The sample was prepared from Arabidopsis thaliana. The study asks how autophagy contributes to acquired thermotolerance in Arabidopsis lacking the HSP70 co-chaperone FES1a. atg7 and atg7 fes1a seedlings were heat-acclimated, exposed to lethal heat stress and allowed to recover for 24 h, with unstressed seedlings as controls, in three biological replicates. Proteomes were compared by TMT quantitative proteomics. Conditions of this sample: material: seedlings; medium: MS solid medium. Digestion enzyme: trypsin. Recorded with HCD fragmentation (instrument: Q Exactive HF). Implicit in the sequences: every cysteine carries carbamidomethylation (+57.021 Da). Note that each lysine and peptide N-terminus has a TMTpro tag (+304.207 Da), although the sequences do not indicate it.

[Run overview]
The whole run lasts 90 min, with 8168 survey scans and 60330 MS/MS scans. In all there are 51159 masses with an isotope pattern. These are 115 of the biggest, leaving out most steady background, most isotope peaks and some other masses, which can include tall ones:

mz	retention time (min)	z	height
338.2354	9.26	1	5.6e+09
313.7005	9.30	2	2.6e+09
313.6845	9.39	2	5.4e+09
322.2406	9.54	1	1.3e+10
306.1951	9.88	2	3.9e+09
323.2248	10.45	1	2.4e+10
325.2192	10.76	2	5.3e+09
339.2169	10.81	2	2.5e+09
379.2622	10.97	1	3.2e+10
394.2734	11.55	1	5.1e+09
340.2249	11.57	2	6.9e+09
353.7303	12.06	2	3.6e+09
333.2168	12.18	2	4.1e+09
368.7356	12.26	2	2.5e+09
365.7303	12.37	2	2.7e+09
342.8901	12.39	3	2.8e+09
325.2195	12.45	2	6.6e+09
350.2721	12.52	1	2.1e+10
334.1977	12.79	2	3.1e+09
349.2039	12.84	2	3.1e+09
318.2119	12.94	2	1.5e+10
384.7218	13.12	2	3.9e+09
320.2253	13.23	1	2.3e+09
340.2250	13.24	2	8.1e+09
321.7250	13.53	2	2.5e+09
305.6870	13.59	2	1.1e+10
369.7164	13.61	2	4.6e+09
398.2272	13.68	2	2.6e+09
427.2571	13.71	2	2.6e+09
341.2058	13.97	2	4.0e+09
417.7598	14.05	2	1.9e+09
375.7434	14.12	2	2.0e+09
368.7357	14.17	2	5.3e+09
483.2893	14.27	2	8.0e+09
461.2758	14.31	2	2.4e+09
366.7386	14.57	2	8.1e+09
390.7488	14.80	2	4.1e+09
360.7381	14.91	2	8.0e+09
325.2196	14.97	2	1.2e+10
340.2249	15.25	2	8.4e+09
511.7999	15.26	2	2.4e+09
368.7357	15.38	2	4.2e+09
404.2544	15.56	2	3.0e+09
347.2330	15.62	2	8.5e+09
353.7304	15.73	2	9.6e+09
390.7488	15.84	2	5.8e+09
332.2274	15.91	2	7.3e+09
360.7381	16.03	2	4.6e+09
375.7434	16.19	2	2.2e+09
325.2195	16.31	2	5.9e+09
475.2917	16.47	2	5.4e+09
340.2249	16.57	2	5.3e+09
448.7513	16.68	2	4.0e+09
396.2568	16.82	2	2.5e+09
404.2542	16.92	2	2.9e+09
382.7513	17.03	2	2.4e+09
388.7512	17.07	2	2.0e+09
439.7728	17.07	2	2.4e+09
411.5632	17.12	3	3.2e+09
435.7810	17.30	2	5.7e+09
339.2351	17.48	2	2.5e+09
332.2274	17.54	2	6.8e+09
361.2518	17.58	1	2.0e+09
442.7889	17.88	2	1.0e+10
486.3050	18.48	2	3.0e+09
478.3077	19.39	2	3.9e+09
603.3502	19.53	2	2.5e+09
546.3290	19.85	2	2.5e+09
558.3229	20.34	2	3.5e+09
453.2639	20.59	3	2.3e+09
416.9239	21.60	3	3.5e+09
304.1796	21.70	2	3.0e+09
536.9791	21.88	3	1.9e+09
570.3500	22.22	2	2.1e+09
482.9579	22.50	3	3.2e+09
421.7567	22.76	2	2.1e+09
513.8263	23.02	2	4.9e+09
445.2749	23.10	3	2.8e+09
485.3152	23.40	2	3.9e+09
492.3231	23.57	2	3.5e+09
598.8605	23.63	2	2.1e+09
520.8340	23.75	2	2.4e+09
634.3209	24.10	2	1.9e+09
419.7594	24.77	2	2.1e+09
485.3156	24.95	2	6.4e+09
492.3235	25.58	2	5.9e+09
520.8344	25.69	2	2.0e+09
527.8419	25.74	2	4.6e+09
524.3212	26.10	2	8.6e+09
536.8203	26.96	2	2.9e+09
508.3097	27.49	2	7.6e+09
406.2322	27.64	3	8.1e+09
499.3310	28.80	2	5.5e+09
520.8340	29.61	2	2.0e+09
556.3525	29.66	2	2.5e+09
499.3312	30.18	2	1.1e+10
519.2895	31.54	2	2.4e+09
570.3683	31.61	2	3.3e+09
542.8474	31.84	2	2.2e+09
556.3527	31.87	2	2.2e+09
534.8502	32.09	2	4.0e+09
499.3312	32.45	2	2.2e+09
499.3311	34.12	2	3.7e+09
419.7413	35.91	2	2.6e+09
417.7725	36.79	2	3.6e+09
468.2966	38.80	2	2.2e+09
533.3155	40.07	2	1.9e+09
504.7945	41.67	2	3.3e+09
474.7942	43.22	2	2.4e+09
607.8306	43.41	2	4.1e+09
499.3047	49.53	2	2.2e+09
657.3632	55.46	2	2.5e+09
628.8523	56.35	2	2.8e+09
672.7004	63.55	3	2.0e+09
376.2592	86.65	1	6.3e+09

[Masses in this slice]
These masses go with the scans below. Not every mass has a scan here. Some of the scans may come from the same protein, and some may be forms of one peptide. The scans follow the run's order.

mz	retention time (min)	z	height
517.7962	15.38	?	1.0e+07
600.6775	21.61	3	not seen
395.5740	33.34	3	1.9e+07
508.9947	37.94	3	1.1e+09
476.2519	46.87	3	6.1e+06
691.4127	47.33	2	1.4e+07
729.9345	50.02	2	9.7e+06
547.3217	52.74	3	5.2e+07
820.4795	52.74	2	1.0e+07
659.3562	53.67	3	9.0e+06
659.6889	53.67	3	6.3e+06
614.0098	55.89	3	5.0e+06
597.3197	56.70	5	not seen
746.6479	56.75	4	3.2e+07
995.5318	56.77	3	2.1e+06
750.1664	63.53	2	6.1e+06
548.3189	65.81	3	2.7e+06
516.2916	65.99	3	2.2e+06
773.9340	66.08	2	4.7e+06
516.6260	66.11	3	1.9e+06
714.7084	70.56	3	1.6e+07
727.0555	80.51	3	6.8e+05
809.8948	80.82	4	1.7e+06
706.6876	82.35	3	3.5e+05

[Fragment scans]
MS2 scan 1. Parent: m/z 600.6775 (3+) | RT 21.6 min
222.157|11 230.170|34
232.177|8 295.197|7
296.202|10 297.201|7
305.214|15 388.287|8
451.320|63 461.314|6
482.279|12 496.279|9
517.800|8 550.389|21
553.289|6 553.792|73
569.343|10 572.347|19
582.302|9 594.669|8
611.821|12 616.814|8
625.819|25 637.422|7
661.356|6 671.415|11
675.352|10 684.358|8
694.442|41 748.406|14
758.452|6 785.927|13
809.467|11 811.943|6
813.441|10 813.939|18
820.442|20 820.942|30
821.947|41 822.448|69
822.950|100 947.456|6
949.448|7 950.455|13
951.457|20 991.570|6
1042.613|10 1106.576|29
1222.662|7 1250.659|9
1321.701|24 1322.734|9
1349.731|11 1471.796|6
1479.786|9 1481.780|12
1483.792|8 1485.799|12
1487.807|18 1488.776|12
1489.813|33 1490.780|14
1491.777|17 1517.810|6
Peptide matches:
- RQVSSEDGSVK 0.99
Labelled peaks:
553.792 → b7++
451.320 → y1
694.442 → y4
1106.576 → b7
625.819 → b9++
1321.701 → y10-H2O
550.389 → y2
572.347 → b2-NH3
305.214 → cleaved tag
809.467 → y5
671.415 → b3-NH3
675.352 → b10++
496.279 → b6++
582.302 → b8++
616.814 → b9-H2O++
594.669 → p-H2O+++
637.422 → y3
461.314 → b1
758.452 → b4-NH3
661.356 → y10-H2O++

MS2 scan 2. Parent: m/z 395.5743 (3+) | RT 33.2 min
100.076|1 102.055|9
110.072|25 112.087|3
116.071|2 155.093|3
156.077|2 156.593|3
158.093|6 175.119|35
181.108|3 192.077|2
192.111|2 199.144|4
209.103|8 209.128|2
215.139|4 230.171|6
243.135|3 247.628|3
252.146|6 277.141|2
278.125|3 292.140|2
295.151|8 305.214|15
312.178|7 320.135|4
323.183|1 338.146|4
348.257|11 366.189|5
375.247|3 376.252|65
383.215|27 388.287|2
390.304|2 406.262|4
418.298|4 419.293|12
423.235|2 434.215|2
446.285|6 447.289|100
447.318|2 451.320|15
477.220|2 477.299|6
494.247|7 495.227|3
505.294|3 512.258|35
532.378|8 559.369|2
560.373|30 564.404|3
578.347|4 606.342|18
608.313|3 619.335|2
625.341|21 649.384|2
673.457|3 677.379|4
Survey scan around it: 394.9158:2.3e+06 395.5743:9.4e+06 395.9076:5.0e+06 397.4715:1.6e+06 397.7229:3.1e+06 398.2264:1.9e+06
Peptide matches:
- AAILEAHR 0.99
Labelled peaks:
447.289 → b2
376.252 → b1
175.119 → y1
512.258 → y4
560.373 → b3
383.215 → y3
110.072 → immonium H
625.341 → y5
305.214 → cleaved tag
419.293 → a2
348.257 → a1
102.055 → immonium E
532.378 → a3
209.103 → internal AH
295.151 → y2-NH3
312.178 → y2
494.247 → y4-H2O
158.093 → y1-NH3
366.189 → y3-NH3
338.146 → internal EAH
320.135 → internal EAH-H2O
215.139 → internal LE-CO
156.593 → y2++
247.628 → y4-H2O++
112.087 → immonium R-NH3
495.227 → y4-NH3
673.457 → b4
181.108 → internal AH-CO
243.135 → internal LE
608.313 → y5-NH3
192.111 → y3++

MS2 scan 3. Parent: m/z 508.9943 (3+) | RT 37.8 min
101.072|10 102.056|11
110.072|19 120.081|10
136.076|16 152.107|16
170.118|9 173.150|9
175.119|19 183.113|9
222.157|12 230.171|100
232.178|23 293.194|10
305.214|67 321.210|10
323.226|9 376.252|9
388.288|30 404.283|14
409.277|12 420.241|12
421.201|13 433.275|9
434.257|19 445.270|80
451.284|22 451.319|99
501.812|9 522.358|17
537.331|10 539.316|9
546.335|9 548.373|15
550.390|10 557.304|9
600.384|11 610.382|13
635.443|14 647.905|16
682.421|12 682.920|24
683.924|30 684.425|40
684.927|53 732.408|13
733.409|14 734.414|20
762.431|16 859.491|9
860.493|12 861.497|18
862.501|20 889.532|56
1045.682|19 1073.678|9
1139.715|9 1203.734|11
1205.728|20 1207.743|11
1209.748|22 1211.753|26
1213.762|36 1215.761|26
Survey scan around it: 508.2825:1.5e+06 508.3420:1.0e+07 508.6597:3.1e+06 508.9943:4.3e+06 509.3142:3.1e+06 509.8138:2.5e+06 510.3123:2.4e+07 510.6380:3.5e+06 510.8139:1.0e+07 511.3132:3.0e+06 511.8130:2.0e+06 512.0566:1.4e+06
Peptide matches:
- ERLSVLAK selected as M+1 0.80
Labelled peaks:
451.319 → y1
445.270 → b5++
305.214 → cleaved tag
889.532 → b5
434.257 → b1
522.358 → y2
635.443 → y3
102.056 → immonium E
537.331 → b7++
501.812 → b6++
1073.678 → b7

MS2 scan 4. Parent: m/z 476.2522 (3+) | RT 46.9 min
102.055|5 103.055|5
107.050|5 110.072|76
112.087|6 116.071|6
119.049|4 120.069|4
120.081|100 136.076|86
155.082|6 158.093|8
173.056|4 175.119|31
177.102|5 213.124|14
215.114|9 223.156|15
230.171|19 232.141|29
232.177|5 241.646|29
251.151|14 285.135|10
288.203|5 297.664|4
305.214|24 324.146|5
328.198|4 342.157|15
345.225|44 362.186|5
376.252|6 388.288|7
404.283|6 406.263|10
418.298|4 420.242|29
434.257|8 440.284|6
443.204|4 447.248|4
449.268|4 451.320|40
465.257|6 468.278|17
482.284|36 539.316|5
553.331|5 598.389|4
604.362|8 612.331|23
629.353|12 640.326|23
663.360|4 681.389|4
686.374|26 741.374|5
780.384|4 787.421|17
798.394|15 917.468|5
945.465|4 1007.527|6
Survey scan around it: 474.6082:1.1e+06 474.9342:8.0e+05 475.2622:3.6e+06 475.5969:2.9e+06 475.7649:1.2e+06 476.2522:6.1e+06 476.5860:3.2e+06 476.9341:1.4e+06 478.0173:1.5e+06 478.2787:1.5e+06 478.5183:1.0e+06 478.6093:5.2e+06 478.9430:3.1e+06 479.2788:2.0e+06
Peptide matches:
- DGYTGFHIGR 0.99
Labelled peaks:
120.081 → immonium F
136.076 → immonium Y
110.072 → immonium H
345.225 → y3
482.284 → y4
175.119 → y1
241.646 → y4++
232.141 → y2
420.242 → b1
686.374 → y6
305.214 → cleaved tag
612.331 → a3
640.326 → b3
787.421 → y7
223.156 → internal HI-CO
798.394 → b5
342.157 → internal GFH
251.151 → internal HI
629.353 → y5
285.135 → internal FH
215.114 → y2-NH3
158.093 → y1-NH3
465.257 → y4-NH3
112.087 → immonium R-NH3
741.374 → b4
917.468 → a6
328.198 → y3-NH3
449.268 → a2
945.465 → b6
780.384 → b5-H2O
443.204 → internal TGFH

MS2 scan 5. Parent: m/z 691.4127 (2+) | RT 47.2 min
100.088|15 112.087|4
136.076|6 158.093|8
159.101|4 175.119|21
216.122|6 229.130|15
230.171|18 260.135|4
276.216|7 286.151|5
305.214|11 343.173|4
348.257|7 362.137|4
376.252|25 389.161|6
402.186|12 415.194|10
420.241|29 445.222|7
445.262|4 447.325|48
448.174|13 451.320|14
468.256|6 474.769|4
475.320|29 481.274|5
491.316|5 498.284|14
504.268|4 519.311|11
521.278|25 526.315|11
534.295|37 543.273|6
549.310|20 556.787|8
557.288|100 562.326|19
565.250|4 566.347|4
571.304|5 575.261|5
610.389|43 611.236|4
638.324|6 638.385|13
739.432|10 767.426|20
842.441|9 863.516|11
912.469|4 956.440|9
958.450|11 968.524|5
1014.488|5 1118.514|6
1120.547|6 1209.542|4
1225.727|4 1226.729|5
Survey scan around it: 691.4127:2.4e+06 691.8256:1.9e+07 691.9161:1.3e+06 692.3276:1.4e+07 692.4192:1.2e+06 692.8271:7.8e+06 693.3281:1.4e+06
Peptide matches:
- DVPSIDK 0.90
Labelled peaks:
420.241 → b1
451.320 → y1
305.214 → cleaved tag
519.311 → b2
863.516 → y5
491.316 → a2
566.347 → y2

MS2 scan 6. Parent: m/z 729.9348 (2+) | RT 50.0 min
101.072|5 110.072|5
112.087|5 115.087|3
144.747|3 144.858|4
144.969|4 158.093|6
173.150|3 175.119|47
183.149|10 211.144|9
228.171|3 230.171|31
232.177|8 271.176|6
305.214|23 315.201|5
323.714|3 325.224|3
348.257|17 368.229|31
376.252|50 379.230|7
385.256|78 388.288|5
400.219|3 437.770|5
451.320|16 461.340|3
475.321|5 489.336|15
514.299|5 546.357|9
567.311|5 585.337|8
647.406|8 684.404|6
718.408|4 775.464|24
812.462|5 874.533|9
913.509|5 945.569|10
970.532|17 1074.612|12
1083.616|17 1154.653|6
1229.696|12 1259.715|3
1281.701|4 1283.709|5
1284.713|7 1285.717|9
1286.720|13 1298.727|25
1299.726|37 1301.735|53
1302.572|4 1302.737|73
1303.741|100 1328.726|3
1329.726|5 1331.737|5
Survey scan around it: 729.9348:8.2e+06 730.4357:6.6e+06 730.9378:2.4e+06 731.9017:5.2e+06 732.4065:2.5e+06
Peptide matches:
- ALGTQVAEPLR 0.99
Labelled peaks:
385.256 → y3
376.252 → b1
175.119 → y1
368.229 → y3-NH3
775.464 → b5
305.214 → cleaved tag
1083.616 → y10
970.532 → y9
348.257 → a1
489.336 → b2
1074.612 → b8
183.149 → internal PL-CO
945.569 → b7
874.533 → b6
211.144 → internal PL
546.357 → b3
647.406 → b4
585.337 → y5
684.404 → y6
271.176 → y2-NH3
158.093 → y1-NH3
101.072 → immonium Q
514.299 → y4
812.462 → y7
913.509 → y8
112.087 → immonium R-NH3
461.340 → a2
400.219 → internal LGTQ

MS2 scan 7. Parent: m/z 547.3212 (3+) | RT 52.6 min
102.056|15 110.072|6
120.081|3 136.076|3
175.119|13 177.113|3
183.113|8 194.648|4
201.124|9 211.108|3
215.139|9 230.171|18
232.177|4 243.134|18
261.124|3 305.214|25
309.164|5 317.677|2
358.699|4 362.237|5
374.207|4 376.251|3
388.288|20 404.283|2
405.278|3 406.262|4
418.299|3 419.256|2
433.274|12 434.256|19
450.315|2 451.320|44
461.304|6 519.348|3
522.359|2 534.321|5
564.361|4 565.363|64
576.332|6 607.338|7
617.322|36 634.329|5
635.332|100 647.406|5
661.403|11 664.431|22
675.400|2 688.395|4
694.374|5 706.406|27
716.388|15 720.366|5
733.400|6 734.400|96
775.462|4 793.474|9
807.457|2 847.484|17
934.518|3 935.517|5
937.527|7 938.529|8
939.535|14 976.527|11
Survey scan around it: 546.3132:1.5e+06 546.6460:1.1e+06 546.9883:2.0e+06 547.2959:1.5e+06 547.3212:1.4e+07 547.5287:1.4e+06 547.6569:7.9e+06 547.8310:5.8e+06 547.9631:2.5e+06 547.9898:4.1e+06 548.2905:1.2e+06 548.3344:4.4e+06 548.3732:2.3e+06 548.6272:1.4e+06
Peptide matches:
- GADSVLEVNK 0.99
Labelled peaks:
635.332 → b4
734.400 → b5
565.363 → y2
451.320 → y1
617.322 → b4-H2O
706.406 → a5
305.214 → cleaved tag
664.431 → y3
243.134 → internal LE
847.484 → b6
716.388 → b5-H2O
102.056 → immonium E
433.274 → b2
976.527 → b7
215.139 → internal LE-CO
793.474 → y4
607.338 → a4
362.237 → b1
647.406 → y3-NH3
775.462 → y4-H2O
405.278 → a2

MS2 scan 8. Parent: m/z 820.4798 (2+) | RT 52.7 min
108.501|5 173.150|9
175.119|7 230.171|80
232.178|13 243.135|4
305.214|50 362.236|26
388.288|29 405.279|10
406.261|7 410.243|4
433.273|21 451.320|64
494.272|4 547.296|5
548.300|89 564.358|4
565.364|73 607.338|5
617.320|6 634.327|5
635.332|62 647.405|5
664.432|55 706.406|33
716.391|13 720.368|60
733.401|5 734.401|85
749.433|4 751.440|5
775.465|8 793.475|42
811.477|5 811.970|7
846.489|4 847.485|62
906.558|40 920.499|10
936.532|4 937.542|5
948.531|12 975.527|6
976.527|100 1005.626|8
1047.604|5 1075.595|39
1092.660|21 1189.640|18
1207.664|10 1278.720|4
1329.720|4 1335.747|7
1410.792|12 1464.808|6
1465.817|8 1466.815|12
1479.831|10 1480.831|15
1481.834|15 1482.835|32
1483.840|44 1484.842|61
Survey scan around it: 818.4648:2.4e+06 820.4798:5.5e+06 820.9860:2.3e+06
Same neutral mass as scan 7, at another charge and at about the same time. Shared peaks include scan 7's b4, b5, b6, b7, y1, y2, y3 and y4.
Peptide matches:
- GADSVLEVNK 0.99
Labelled peaks:
976.527 → b7
548.300 → b3
734.401 → b5
565.364 → y2
451.320 → y1
847.485 → b6
635.332 → b4
664.432 → y3
305.214 → cleaved tag
793.475 → y4
906.558 → y5
1075.595 → b8
706.406 → a5
362.236 → b1
433.273 → b2
1092.660 → y7
1189.640 → b9
716.391 → b5-H2O
948.531 → a7
405.279 → a2
1005.626 → y6
775.465 → y4-H2O
811.970 → p-NH3++
617.320 → b4-H2O
811.477 → p-H2O++
1047.604 → a8
607.338 → a4
647.405 → y3-NH3
243.135 → internal LE
1278.720 → y9

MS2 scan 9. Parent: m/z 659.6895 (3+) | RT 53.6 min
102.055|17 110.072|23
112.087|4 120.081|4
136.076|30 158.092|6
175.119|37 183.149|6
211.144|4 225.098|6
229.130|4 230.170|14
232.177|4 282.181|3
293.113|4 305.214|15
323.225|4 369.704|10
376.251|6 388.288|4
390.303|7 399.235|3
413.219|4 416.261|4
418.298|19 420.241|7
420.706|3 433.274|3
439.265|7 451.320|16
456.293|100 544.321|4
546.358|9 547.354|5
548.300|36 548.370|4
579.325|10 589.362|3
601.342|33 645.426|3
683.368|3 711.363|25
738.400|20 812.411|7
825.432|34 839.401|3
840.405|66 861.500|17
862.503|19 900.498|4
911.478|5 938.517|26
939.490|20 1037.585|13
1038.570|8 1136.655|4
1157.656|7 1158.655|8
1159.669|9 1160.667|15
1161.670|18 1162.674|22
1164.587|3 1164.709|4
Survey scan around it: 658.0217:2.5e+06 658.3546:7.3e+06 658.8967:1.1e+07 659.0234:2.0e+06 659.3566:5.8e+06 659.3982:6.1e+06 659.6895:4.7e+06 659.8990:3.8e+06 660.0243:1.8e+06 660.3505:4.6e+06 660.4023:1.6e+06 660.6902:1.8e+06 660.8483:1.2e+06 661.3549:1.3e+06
Peptide matches:
- AGDYEVVLSHGQAGIR selected as M+1 0.99
Labelled peaks:
840.405 → b5
175.119 → y1
548.300 → b3
825.432 → y8
601.342 → y6
136.076 → immonium Y
938.517 → y9
711.363 → b4
110.072 → immonium H
738.400 → y7
102.055 → immonium E
305.214 → cleaved tag
1037.585 → y10
369.704 → y7++
812.411 → a5
158.092 → y1-NH3
225.098 → internal SH
376.251 → b1
1136.655 → y11
413.219 → y8++
112.087 → immonium R-NH3
416.261 → y4
544.321 → y5
293.113 → internal YE
433.274 → b2
399.235 → y4-NH3
683.368 → a4

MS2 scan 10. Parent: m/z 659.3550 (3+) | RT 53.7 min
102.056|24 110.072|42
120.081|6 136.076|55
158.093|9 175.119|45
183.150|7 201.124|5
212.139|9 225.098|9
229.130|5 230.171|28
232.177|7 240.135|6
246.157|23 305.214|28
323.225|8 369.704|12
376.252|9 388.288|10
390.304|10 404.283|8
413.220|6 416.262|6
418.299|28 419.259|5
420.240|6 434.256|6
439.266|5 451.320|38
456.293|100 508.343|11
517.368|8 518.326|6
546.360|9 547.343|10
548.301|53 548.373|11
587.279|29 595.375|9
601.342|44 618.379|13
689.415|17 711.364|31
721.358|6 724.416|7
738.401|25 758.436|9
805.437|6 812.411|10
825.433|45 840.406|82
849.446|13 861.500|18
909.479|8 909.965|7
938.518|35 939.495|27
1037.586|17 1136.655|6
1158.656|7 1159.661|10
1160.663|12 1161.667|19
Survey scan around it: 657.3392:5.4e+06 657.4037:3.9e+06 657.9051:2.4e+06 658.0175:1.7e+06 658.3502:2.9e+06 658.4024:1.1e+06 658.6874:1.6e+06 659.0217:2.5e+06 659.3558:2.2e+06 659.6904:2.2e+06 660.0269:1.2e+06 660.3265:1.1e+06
Peptide matches:
- AGDYEVVLSHGQAGIR 0.99
Labelled peaks:
840.406 → b5
136.076 → immonium Y
548.301 → b3
175.119 → y1
825.433 → y8
601.342 → y6
110.072 → immonium H
938.518 → y9
711.364 → b4
305.214 → cleaved tag
738.401 → y7
102.056 → immonium E
1037.586 → y10
369.704 → y7++
812.411 → a5
158.093 → y1-NH3
376.252 → b1
225.098 → internal SH
416.262 → y4
1136.655 → y11
413.220 → y8++
201.124 → internal LS

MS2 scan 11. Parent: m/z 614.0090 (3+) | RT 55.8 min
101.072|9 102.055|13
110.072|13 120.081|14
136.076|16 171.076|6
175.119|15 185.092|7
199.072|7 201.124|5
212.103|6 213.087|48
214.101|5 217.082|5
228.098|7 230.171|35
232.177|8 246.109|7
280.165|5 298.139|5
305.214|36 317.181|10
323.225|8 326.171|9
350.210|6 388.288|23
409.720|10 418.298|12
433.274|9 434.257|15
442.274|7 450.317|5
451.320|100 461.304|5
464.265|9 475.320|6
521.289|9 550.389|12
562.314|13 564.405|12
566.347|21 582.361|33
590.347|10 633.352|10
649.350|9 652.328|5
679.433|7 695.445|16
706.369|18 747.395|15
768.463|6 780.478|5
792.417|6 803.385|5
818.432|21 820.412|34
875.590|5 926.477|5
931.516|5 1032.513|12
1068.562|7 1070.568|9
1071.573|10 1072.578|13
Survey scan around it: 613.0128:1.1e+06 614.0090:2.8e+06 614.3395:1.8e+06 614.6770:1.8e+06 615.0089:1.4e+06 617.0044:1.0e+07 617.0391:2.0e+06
Peptide matches:
- ESQGNPDILMK 0.99
Labelled peaks:
451.320 → y1
305.214 → cleaved tag
820.412 → b5
582.361 → y2
706.369 → b4
695.445 → y3
434.257 → b1
102.055 → immonium E
521.289 → b2
649.350 → b3
101.072 → immonium Q
326.171 → internal PDI
792.417 → a5
803.385 → b5-NH3

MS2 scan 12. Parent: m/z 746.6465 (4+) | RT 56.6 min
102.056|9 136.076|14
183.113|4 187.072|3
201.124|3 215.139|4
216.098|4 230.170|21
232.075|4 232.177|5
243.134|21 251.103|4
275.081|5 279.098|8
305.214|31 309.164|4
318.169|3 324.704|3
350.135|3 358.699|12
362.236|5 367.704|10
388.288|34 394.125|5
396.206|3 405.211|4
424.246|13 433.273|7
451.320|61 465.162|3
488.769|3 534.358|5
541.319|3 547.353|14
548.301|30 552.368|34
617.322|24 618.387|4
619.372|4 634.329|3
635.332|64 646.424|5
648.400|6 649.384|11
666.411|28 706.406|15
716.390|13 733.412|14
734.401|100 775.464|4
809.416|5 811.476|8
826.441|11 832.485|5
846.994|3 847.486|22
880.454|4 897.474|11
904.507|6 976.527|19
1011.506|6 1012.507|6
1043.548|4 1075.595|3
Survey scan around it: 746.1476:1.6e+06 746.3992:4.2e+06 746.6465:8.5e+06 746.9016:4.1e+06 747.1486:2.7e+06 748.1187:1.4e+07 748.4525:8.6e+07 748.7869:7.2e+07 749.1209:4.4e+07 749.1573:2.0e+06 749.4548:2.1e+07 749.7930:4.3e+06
Peptide matches:
- GADSVLEVNKADYDACNTK selected as M+1 0.99
Labelled peaks:
734.401 → b5
635.332 → b4
451.320 → y1
552.368 → y2
305.214 → cleaved tag
548.301 → b3
666.411 → y3
617.322 → b4-H2O
847.486 → b6
243.134 → internal LE
976.527 → b7
706.406 → a5
136.076 → immonium Y
547.353 → internal NK
733.412 → internal NKAD
716.390 → b5-H2O
649.384 → y3-NH3
897.474 → y5
826.441 → y4
102.056 → immonium E
279.098 → internal DY
811.476 → b10++
433.273 → b2
1012.507 → y6
904.507 → b12++
648.400 → y3-H2O
275.081 → internal CN
646.424 → internal VNK
809.416 → y4-NH3
394.125 → internal DYD
362.236 → b1
534.358 → y2-H2O
251.103 → internal DY-CO
619.372 → internal KAD
405.211 → y4-NH3++
215.139 → internal LE-CO
618.387 → internal NKA
1043.548 → b14++
775.464 → internal EVNK
880.454 → y5-NH3
232.075 → internal AC
216.098 → internal NT
465.162 → internal ADYD
324.704 → y3-H2O++
846.994 → b11++
350.135 → internal ADY
187.072 → internal AD
1075.595 → b8

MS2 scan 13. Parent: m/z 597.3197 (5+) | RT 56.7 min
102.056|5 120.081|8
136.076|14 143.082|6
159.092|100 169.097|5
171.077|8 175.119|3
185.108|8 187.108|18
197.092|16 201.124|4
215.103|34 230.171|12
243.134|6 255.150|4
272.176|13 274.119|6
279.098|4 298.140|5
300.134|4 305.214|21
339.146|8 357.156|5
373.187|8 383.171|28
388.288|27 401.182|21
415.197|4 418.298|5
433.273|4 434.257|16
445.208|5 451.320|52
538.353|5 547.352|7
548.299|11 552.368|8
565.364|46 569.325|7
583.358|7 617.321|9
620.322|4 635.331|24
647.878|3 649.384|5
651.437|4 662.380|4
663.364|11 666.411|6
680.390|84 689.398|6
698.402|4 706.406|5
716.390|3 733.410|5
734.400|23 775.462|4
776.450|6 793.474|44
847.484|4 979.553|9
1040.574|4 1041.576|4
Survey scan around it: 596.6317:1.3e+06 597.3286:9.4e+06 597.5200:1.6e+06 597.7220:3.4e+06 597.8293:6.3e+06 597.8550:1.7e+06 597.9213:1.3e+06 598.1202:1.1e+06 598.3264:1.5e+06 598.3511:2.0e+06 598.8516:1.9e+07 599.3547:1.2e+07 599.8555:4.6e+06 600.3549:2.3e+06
Compared with scan 8, this peptide measures about 1342.62 Da heavier. Shared peaks include that scan's b2, b3, b4, b5, b6 and y1.
Peptide matches:
- GADSVLEVNKADYDACNTK 0.90
Labelled peaks:
451.320 → y1
635.331 → b4
734.400 → b5
305.214 → cleaved tag
136.076 → immonium Y
548.299 → b3
617.321 → b4-H2O
552.368 → y2
666.411 → y3
102.056 → immonium E
706.406 → a5
649.384 → y3-NH3
433.273 → b2
847.484 → b6
716.390 → b5-H2O

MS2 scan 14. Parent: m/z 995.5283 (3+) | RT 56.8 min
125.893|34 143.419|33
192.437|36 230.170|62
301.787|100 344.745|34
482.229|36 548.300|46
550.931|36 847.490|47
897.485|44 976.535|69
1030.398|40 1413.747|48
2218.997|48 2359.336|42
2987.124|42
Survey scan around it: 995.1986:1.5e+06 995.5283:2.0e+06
Peptide matches:
- GADSVLEVNKADYDACNTK selected as M+2 0.55
Labelled peaks:
976.535 → b7
847.490 → b6
548.300 → b3
897.485 → y5

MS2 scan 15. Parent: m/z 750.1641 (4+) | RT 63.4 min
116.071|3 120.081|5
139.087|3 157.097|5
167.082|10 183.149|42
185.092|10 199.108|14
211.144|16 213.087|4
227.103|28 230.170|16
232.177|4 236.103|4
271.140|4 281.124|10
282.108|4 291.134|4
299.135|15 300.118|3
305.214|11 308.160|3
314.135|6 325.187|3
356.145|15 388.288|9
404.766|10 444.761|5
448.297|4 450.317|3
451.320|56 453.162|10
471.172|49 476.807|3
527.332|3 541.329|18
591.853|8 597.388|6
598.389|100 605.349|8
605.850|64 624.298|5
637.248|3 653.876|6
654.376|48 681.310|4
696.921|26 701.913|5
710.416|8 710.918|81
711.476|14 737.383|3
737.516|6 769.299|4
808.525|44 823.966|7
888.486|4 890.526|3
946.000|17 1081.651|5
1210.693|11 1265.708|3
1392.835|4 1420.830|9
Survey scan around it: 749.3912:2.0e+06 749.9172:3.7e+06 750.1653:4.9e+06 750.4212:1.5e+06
Peptide matches:
- KSAGEEPLPEEDPSNPIFK selected as M+1 0.75
- KSAGEEPLPEEDPSN[Deamidated]PIFK 0.25
The 1 Da shift has two readings: isotope or deamidation.
Labelled peaks (best match):
598.389 → y2
710.918 → b8++
605.850 → b6++
451.320 → y1
471.172 → internal PEED
654.376 → b7++
808.525 → y4
183.149 → internal PL-CO
227.103 → internal EP
541.329 → b5++
946.000 → b12++
211.144 → internal PL
299.135 → internal PSN
356.145 → internal EEP
199.108 → internal EP-CO
711.476 → y3
1210.693 → b6
305.214 → cleaved tag
185.092 → internal PS
167.082 → internal PS-H2O
404.766 → y4++
281.124 → internal PSN-H2O
1420.830 → b8
823.966 → b10++
737.516 → b1
1081.651 → b5
157.097 → internal PS-CO
120.081 → immonium F
701.913 → b8-H2O++
448.297 → b3++
282.108 → internal DPS-H2O
1392.835 → a8
681.310 → internal PLPEED
888.486 → b11++
213.087 → internal DP
476.807 → b4++
300.118 → internal DPS
325.187 → internal NPI

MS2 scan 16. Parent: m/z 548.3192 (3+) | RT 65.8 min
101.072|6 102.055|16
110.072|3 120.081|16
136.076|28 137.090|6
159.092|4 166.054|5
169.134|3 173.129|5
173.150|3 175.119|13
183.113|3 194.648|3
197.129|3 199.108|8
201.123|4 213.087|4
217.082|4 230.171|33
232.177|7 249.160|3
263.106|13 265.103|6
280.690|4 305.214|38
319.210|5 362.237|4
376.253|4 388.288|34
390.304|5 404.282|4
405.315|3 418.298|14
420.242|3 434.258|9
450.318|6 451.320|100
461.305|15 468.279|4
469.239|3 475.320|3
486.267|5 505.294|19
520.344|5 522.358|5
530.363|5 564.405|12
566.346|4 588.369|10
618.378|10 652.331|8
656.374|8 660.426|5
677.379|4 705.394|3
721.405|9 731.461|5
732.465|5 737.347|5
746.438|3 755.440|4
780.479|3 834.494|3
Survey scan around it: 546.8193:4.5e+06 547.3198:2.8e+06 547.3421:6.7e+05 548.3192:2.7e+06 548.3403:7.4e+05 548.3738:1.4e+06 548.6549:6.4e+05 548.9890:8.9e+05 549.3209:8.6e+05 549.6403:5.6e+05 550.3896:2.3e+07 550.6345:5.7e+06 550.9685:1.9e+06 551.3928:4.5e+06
Peptide matches:
- EALQAAVGLPVDR 0.90
Labelled peaks:
305.214 → cleaved tag
505.294 → b2
102.055 → immonium E
175.119 → y1
618.378 → b3
434.258 → b1
656.374 → y6
101.072 → immonium Q
486.267 → y4
755.440 → y7
746.438 → b4
469.239 → y4-NH3

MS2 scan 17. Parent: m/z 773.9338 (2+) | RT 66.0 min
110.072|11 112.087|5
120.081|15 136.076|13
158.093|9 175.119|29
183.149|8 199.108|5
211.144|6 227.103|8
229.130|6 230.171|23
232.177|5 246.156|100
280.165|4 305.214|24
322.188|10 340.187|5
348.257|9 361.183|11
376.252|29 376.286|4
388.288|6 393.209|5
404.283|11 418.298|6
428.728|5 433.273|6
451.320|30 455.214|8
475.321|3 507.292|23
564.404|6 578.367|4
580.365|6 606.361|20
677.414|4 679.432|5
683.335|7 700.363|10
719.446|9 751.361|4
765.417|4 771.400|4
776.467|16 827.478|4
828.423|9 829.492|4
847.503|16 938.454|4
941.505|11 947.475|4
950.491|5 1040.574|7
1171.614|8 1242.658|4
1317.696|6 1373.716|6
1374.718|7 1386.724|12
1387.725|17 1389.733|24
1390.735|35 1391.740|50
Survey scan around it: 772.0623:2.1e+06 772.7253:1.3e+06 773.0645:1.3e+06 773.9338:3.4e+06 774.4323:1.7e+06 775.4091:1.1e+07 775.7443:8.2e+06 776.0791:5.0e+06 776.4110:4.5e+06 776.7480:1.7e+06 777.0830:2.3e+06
Peptide matches:
- AMVLGAPLEDAR 0.99
Labelled peaks:
246.156 → y2
376.252 → b1
175.119 → y1
305.214 → cleaved tag
507.292 → b2
606.361 → b3
847.503 → b6
776.467 → b5
941.505 → y9
361.183 → y3
700.363 → y6
158.093 → y1-NH3
719.446 → b4
348.257 → a1
828.423 → y8
455.214 → internal PLED
1171.614 → y11
183.149 → internal PL-CO
683.335 → y6-NH3
1040.574 → y10
229.130 → y2-NH3
211.144 → internal PL
340.187 → internal PLE
112.087 → immonium R-NH3
765.417 → p-NH3++
771.400 → y7
578.367 → a3
829.492 → b6-H2O

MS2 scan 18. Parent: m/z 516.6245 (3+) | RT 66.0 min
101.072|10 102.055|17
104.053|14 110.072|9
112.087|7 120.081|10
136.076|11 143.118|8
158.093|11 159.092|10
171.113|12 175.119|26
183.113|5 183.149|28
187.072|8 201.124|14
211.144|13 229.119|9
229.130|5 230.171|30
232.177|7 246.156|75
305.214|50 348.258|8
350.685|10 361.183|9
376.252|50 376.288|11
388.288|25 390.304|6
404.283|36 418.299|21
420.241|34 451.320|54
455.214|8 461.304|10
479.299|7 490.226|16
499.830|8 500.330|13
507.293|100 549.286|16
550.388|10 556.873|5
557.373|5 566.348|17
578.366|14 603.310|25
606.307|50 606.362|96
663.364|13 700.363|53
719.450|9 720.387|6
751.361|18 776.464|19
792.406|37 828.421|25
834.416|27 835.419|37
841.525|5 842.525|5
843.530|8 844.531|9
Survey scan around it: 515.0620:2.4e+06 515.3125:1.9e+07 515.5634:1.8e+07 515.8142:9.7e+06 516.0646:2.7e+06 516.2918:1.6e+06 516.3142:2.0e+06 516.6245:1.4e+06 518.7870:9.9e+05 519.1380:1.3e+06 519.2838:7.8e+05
Peptide matches:
- AMVLGAPLEDAR selected as M+1 0.99
Labelled peaks:
507.293 → b2
606.362 → b3
246.156 → y2
700.363 → y6
305.214 → cleaved tag
376.252 → b1
183.149 → internal PL-CO
175.119 → y1
828.421 → y8
603.310 → y5
776.464 → b5
102.055 → immonium E
490.226 → y4
104.053 → immonium M
578.366 → a3
211.144 → internal PL
171.113 → internal LG
158.093 → y1-NH3
350.685 → y6++
361.183 → y3
719.450 → b4
348.258 → a1
187.072 → internal DA
455.214 → internal PLED
143.118 → internal LG-CO
479.299 → a2
112.087 → immonium R-NH3
229.130 → y2-NH3

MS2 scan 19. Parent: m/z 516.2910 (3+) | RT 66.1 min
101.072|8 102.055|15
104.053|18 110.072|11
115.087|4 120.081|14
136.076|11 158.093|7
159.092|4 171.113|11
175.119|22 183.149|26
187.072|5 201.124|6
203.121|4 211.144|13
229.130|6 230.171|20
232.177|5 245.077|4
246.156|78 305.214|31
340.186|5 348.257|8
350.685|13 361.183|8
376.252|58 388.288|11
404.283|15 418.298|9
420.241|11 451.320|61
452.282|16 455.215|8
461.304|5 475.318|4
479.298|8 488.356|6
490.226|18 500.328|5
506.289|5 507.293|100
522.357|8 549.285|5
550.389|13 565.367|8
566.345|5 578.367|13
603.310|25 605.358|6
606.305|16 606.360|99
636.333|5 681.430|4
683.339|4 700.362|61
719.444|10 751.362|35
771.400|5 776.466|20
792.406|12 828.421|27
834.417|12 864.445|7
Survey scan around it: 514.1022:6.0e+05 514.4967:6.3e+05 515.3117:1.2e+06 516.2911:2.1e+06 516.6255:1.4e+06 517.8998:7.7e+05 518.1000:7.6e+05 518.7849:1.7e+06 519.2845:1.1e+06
Same neutral mass as scan 17, in a different charge state and at about the same time. The peaks in common include scan 17's b4, b5, y1, y2, y3, y6, y7 and y8.
Peptide matches:
- AMVLGAPLEDAR 0.99
Labelled peaks:
507.293 → b2
606.360 → b3
246.156 → y2
700.362 → y6
376.252 → b1
305.214 → cleaved tag
828.421 → y8
183.149 → internal PL-CO
603.310 → y5
175.119 → y1
776.466 → b5
490.226 → y4
104.053 → immonium M
102.055 → immonium E
578.367 → a3
211.144 → internal PL
350.685 → y6++
171.113 → internal LG
719.444 → b4
361.183 → y3
479.298 → a2
455.215 → internal PLED
348.257 → a1
158.093 → y1-NH3
229.130 → y2-NH3
340.186 → internal PLE
187.072 → internal DA
771.400 → y7
683.339 → y6-NH3
245.077 → internal ED

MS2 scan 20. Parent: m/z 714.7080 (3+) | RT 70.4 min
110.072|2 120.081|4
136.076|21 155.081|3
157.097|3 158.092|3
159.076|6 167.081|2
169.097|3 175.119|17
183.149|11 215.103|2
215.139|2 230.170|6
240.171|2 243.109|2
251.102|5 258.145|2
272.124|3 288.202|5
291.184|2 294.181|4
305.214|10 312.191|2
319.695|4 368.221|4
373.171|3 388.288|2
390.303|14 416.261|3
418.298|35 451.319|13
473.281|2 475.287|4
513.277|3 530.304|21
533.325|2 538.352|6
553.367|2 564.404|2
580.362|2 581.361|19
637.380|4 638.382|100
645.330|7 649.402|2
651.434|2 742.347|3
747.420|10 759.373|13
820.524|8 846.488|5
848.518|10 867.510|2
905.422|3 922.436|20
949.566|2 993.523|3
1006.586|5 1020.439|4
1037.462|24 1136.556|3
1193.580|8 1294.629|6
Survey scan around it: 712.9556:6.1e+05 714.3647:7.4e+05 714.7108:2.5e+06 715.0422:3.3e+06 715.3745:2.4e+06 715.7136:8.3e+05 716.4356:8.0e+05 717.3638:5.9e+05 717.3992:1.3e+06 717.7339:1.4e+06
Peptide matches:
- IYGPITGVDYNDNQLR 0.99
Labelled peaks:
638.382 → b3
418.298 → b1
1037.462 → y8
530.304 → y4
136.076 → immonium Y
922.436 → y7
581.361 → b2
175.119 → y1
390.303 → a1
759.373 → y6
305.214 → cleaved tag
848.518 → b5
820.524 → a5
645.330 → y5
159.076 → internal TG
1006.586 → b7
288.202 → y2
294.181 → internal PIT-H2O
1020.439 → y8-NH3
157.097 → internal GV
373.171 → internal TGVD
158.092 → y1-NH3
416.261 → y3
513.277 → y4-NH3
742.347 → y6-NH3
272.124 → internal GVD
155.081 → internal GP
553.367 → a2
215.139 → internal IT
949.566 → b6
312.191 → internal PIT
243.109 → internal NQ
258.145 → internal TGV
215.103 → internal VD
Another precursor seems to contribute: LDVDVM[Oxidation]PSVSEISK [z=3] - y1 451.319, b2 533.325, y2 538.352, y3 651.434, b4 747.420, b5 846.488, y5 867.510, b6 993.523

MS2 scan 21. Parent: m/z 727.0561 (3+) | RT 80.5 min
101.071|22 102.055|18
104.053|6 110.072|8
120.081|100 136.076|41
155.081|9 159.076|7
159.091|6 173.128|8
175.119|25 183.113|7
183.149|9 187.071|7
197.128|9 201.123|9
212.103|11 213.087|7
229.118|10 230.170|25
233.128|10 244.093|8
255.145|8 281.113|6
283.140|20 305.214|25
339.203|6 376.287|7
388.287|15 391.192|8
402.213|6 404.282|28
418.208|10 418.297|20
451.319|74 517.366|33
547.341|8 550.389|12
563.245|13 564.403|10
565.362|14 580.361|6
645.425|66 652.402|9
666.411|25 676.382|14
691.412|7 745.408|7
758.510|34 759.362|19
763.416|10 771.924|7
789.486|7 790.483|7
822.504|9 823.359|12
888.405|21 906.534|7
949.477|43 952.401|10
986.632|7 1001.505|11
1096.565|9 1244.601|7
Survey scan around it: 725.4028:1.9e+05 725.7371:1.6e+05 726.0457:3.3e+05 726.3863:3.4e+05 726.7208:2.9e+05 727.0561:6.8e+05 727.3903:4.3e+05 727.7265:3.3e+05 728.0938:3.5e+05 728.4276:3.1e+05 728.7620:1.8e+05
Peptide matches:
- VLQILDQLEGEM[Oxidation]VSER 0.99
Labelled peaks:
645.425 → b3
758.510 → b4
517.366 → b2
404.282 → b1
305.214 → cleaved tag
175.119 → y1
101.071 → immonium Q
888.405 → y8-CH4SO
759.362 → y13-NH3++
102.055 → immonium E
823.359 → y7
952.401 → y8
391.192 → y3
376.287 → a1
104.053 → immonium M

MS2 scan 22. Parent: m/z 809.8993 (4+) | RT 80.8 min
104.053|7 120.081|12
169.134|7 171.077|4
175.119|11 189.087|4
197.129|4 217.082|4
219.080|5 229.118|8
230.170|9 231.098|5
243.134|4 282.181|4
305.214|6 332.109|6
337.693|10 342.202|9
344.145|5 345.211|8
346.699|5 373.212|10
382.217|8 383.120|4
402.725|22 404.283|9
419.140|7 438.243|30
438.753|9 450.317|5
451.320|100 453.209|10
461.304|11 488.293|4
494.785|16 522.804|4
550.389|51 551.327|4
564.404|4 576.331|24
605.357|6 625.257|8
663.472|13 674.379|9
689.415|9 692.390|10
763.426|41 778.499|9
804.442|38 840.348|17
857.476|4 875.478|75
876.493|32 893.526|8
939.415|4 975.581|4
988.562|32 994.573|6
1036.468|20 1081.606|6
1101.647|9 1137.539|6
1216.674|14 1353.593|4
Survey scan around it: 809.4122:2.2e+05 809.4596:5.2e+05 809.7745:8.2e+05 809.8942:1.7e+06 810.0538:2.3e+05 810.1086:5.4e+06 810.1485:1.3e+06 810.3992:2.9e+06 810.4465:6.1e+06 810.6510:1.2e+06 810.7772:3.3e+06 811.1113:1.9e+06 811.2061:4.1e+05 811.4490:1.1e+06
Peptide matches:
- VSNSALVSAFMTELETDTPVSQGDYDR 0.99
Labelled peaks:
763.426 → b5
1036.468 → y9
840.348 → y7
120.081 → immonium F
175.119 → y1
692.390 → b4
453.209 → y3
674.379 → b4-H2O
404.283 → b1
625.257 → y5
104.053 → immonium M
305.214 → cleaved tag
605.357 → b3
975.581 → b7
939.415 → y8
1353.593 → y12
Another precursor seems to contribute: GVDLDALLDMSTDDLVK [z=3] - y1 451.320, b2 461.304, y2 550.389, b3 576.331, y3 663.472, b4 689.415, y4 778.499, b5 804.442, b6 875.478, y5 893.526, b7 988.562, y6 994.573, y7 1081.606, b8 1101.647, b9 1216.674

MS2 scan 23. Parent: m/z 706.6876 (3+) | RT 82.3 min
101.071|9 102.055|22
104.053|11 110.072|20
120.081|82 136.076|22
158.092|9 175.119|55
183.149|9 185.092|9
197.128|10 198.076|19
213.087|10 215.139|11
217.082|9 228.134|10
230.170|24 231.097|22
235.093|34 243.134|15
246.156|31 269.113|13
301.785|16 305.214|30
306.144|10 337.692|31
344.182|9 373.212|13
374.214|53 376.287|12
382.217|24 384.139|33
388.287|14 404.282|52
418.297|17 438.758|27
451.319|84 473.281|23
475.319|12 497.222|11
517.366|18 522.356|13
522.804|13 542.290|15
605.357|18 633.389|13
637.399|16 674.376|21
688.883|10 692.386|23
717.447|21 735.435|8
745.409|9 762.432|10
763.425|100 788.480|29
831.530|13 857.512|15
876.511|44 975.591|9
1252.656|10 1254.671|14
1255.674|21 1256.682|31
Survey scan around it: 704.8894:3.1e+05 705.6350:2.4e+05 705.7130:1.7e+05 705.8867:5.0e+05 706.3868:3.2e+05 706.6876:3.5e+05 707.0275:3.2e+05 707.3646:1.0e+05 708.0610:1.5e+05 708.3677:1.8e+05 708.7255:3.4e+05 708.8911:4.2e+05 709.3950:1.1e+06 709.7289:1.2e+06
Against scan 22, this peptide measures about 1118.53 Da lighter. Shared peaks include scan 22's b1, b3, b4 and b5.
Peptide matches:
- VSNSALVSAFMTELETD 0.90
Labelled peaks:
763.425 → b5
120.081 → immonium F
404.282 → b1
876.511 → b6
235.093 → y2
305.214 → cleaved tag
692.386 → b4
102.055 → immonium E
674.376 → b4-H2O
605.357 → b3
376.287 → a1
104.053 → immonium M
306.144 → internal SAF
217.082 → y2-H2O
344.182 → internal TEL
745.409 → b5-H2O
735.435 → a5

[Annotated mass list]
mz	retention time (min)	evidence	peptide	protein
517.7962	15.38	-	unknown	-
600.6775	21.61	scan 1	RQVSSEDGSVK	Phosphoglycerate mutase family protein (A0A1I9LN21)
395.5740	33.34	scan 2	AAILEAHR	GBSS1
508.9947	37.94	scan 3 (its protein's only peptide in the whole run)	ERLSVLAK selected as M+1 (uncertain)	hypothetical protein (A0A7G2DS10), if the peptide is right (rests on one peptide)
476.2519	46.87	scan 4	DGYTGFHIGR	GBSS1
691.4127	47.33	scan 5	DVPSIDK	Phosphoglycerate mutase family protein (A0A1I9LN21)
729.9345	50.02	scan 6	ALGTQVAEPLR	SH3P2
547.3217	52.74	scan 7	GADSVLEVNK	ENODL2
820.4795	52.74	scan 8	GADSVLEVNK	ENODL2
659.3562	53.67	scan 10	AGDYEVVLSHGQAGIR	Phosphoglycerate mutase family protein (A0A1I9LN21)
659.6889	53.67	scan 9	AGDYEVVLSHGQAGIR selected as M+1	Phosphoglycerate mutase family protein (A0A1I9LN21)
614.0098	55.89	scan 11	ESQGNPDILMK	SH3P2
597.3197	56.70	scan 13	GADSVLEVNKADYDACNTK	ENODL2
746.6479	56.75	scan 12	GADSVLEVNKADYDACNTK selected as M+1	ENODL2
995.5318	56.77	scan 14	GADSVLEVNKADYDACNTK selected as M+2 (uncertain)	ENODL2, if the peptide is right
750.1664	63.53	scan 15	KSAGEEPLPEEDPSNPIFK selected as M+1 (uncertain)	TIF3H1
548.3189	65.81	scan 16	EALQAAVGLPVDR	GBSS1
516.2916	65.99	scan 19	AMVLGAPLEDAR	SH3P2
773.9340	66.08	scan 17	AMVLGAPLEDAR	SH3P2
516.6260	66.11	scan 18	AMVLGAPLEDAR selected as M+1	SH3P2
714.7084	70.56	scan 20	IYGPITGVDYNDNQLR	GBSS1
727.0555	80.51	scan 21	VLQILDQLEGEM[Oxidation]VSER	SH3P2
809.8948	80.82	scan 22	VSNSALVSAFMTELETDTPVSQGDYDR	TIF3H1
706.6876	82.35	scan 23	VSNSALVSAFMTELETD	TIF3H1

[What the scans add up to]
- Scans 1, 5, 9 and 10: 3 peptides of Phosphoglycerate mutase family protein (At3g60450, A0A1I9LN21). These scans cover residues 134-140 and 263-289 of its 306 residues.
- Scans 2, 4, 16 and 20: 4 peptides of Granule-bound starch synthase 1, chloroplastic/amyloplastic (GBSS1, Q9MAQ0). These scans cover residues 183-198, 311-318, 387-399 and 516-525 of its 610 residues.
- Scans 6, 11, 17, 18, 19 and 21: 4 peptides of SH3 domain-containing protein 2 (SH3P2, Q8VWF1). These scans cover residues 128-150, 179-189 and 244-259 of its 368 residues.
- Scans 7, 8, 12 and 13: 2 peptides of Early nodulin-like protein 2 (ENODL2, Q9T076). These scans cover residues 69-87 of its 349 residues. Scan 14 may belong here too.
- Scans 15, 22 and 23: 3 peptides of Eukaryotic translation initiation factor 3 subunit H (TIF3H1, Q9C5Z2). These scans cover residues 190-216 and 275-293 of its 337 residues.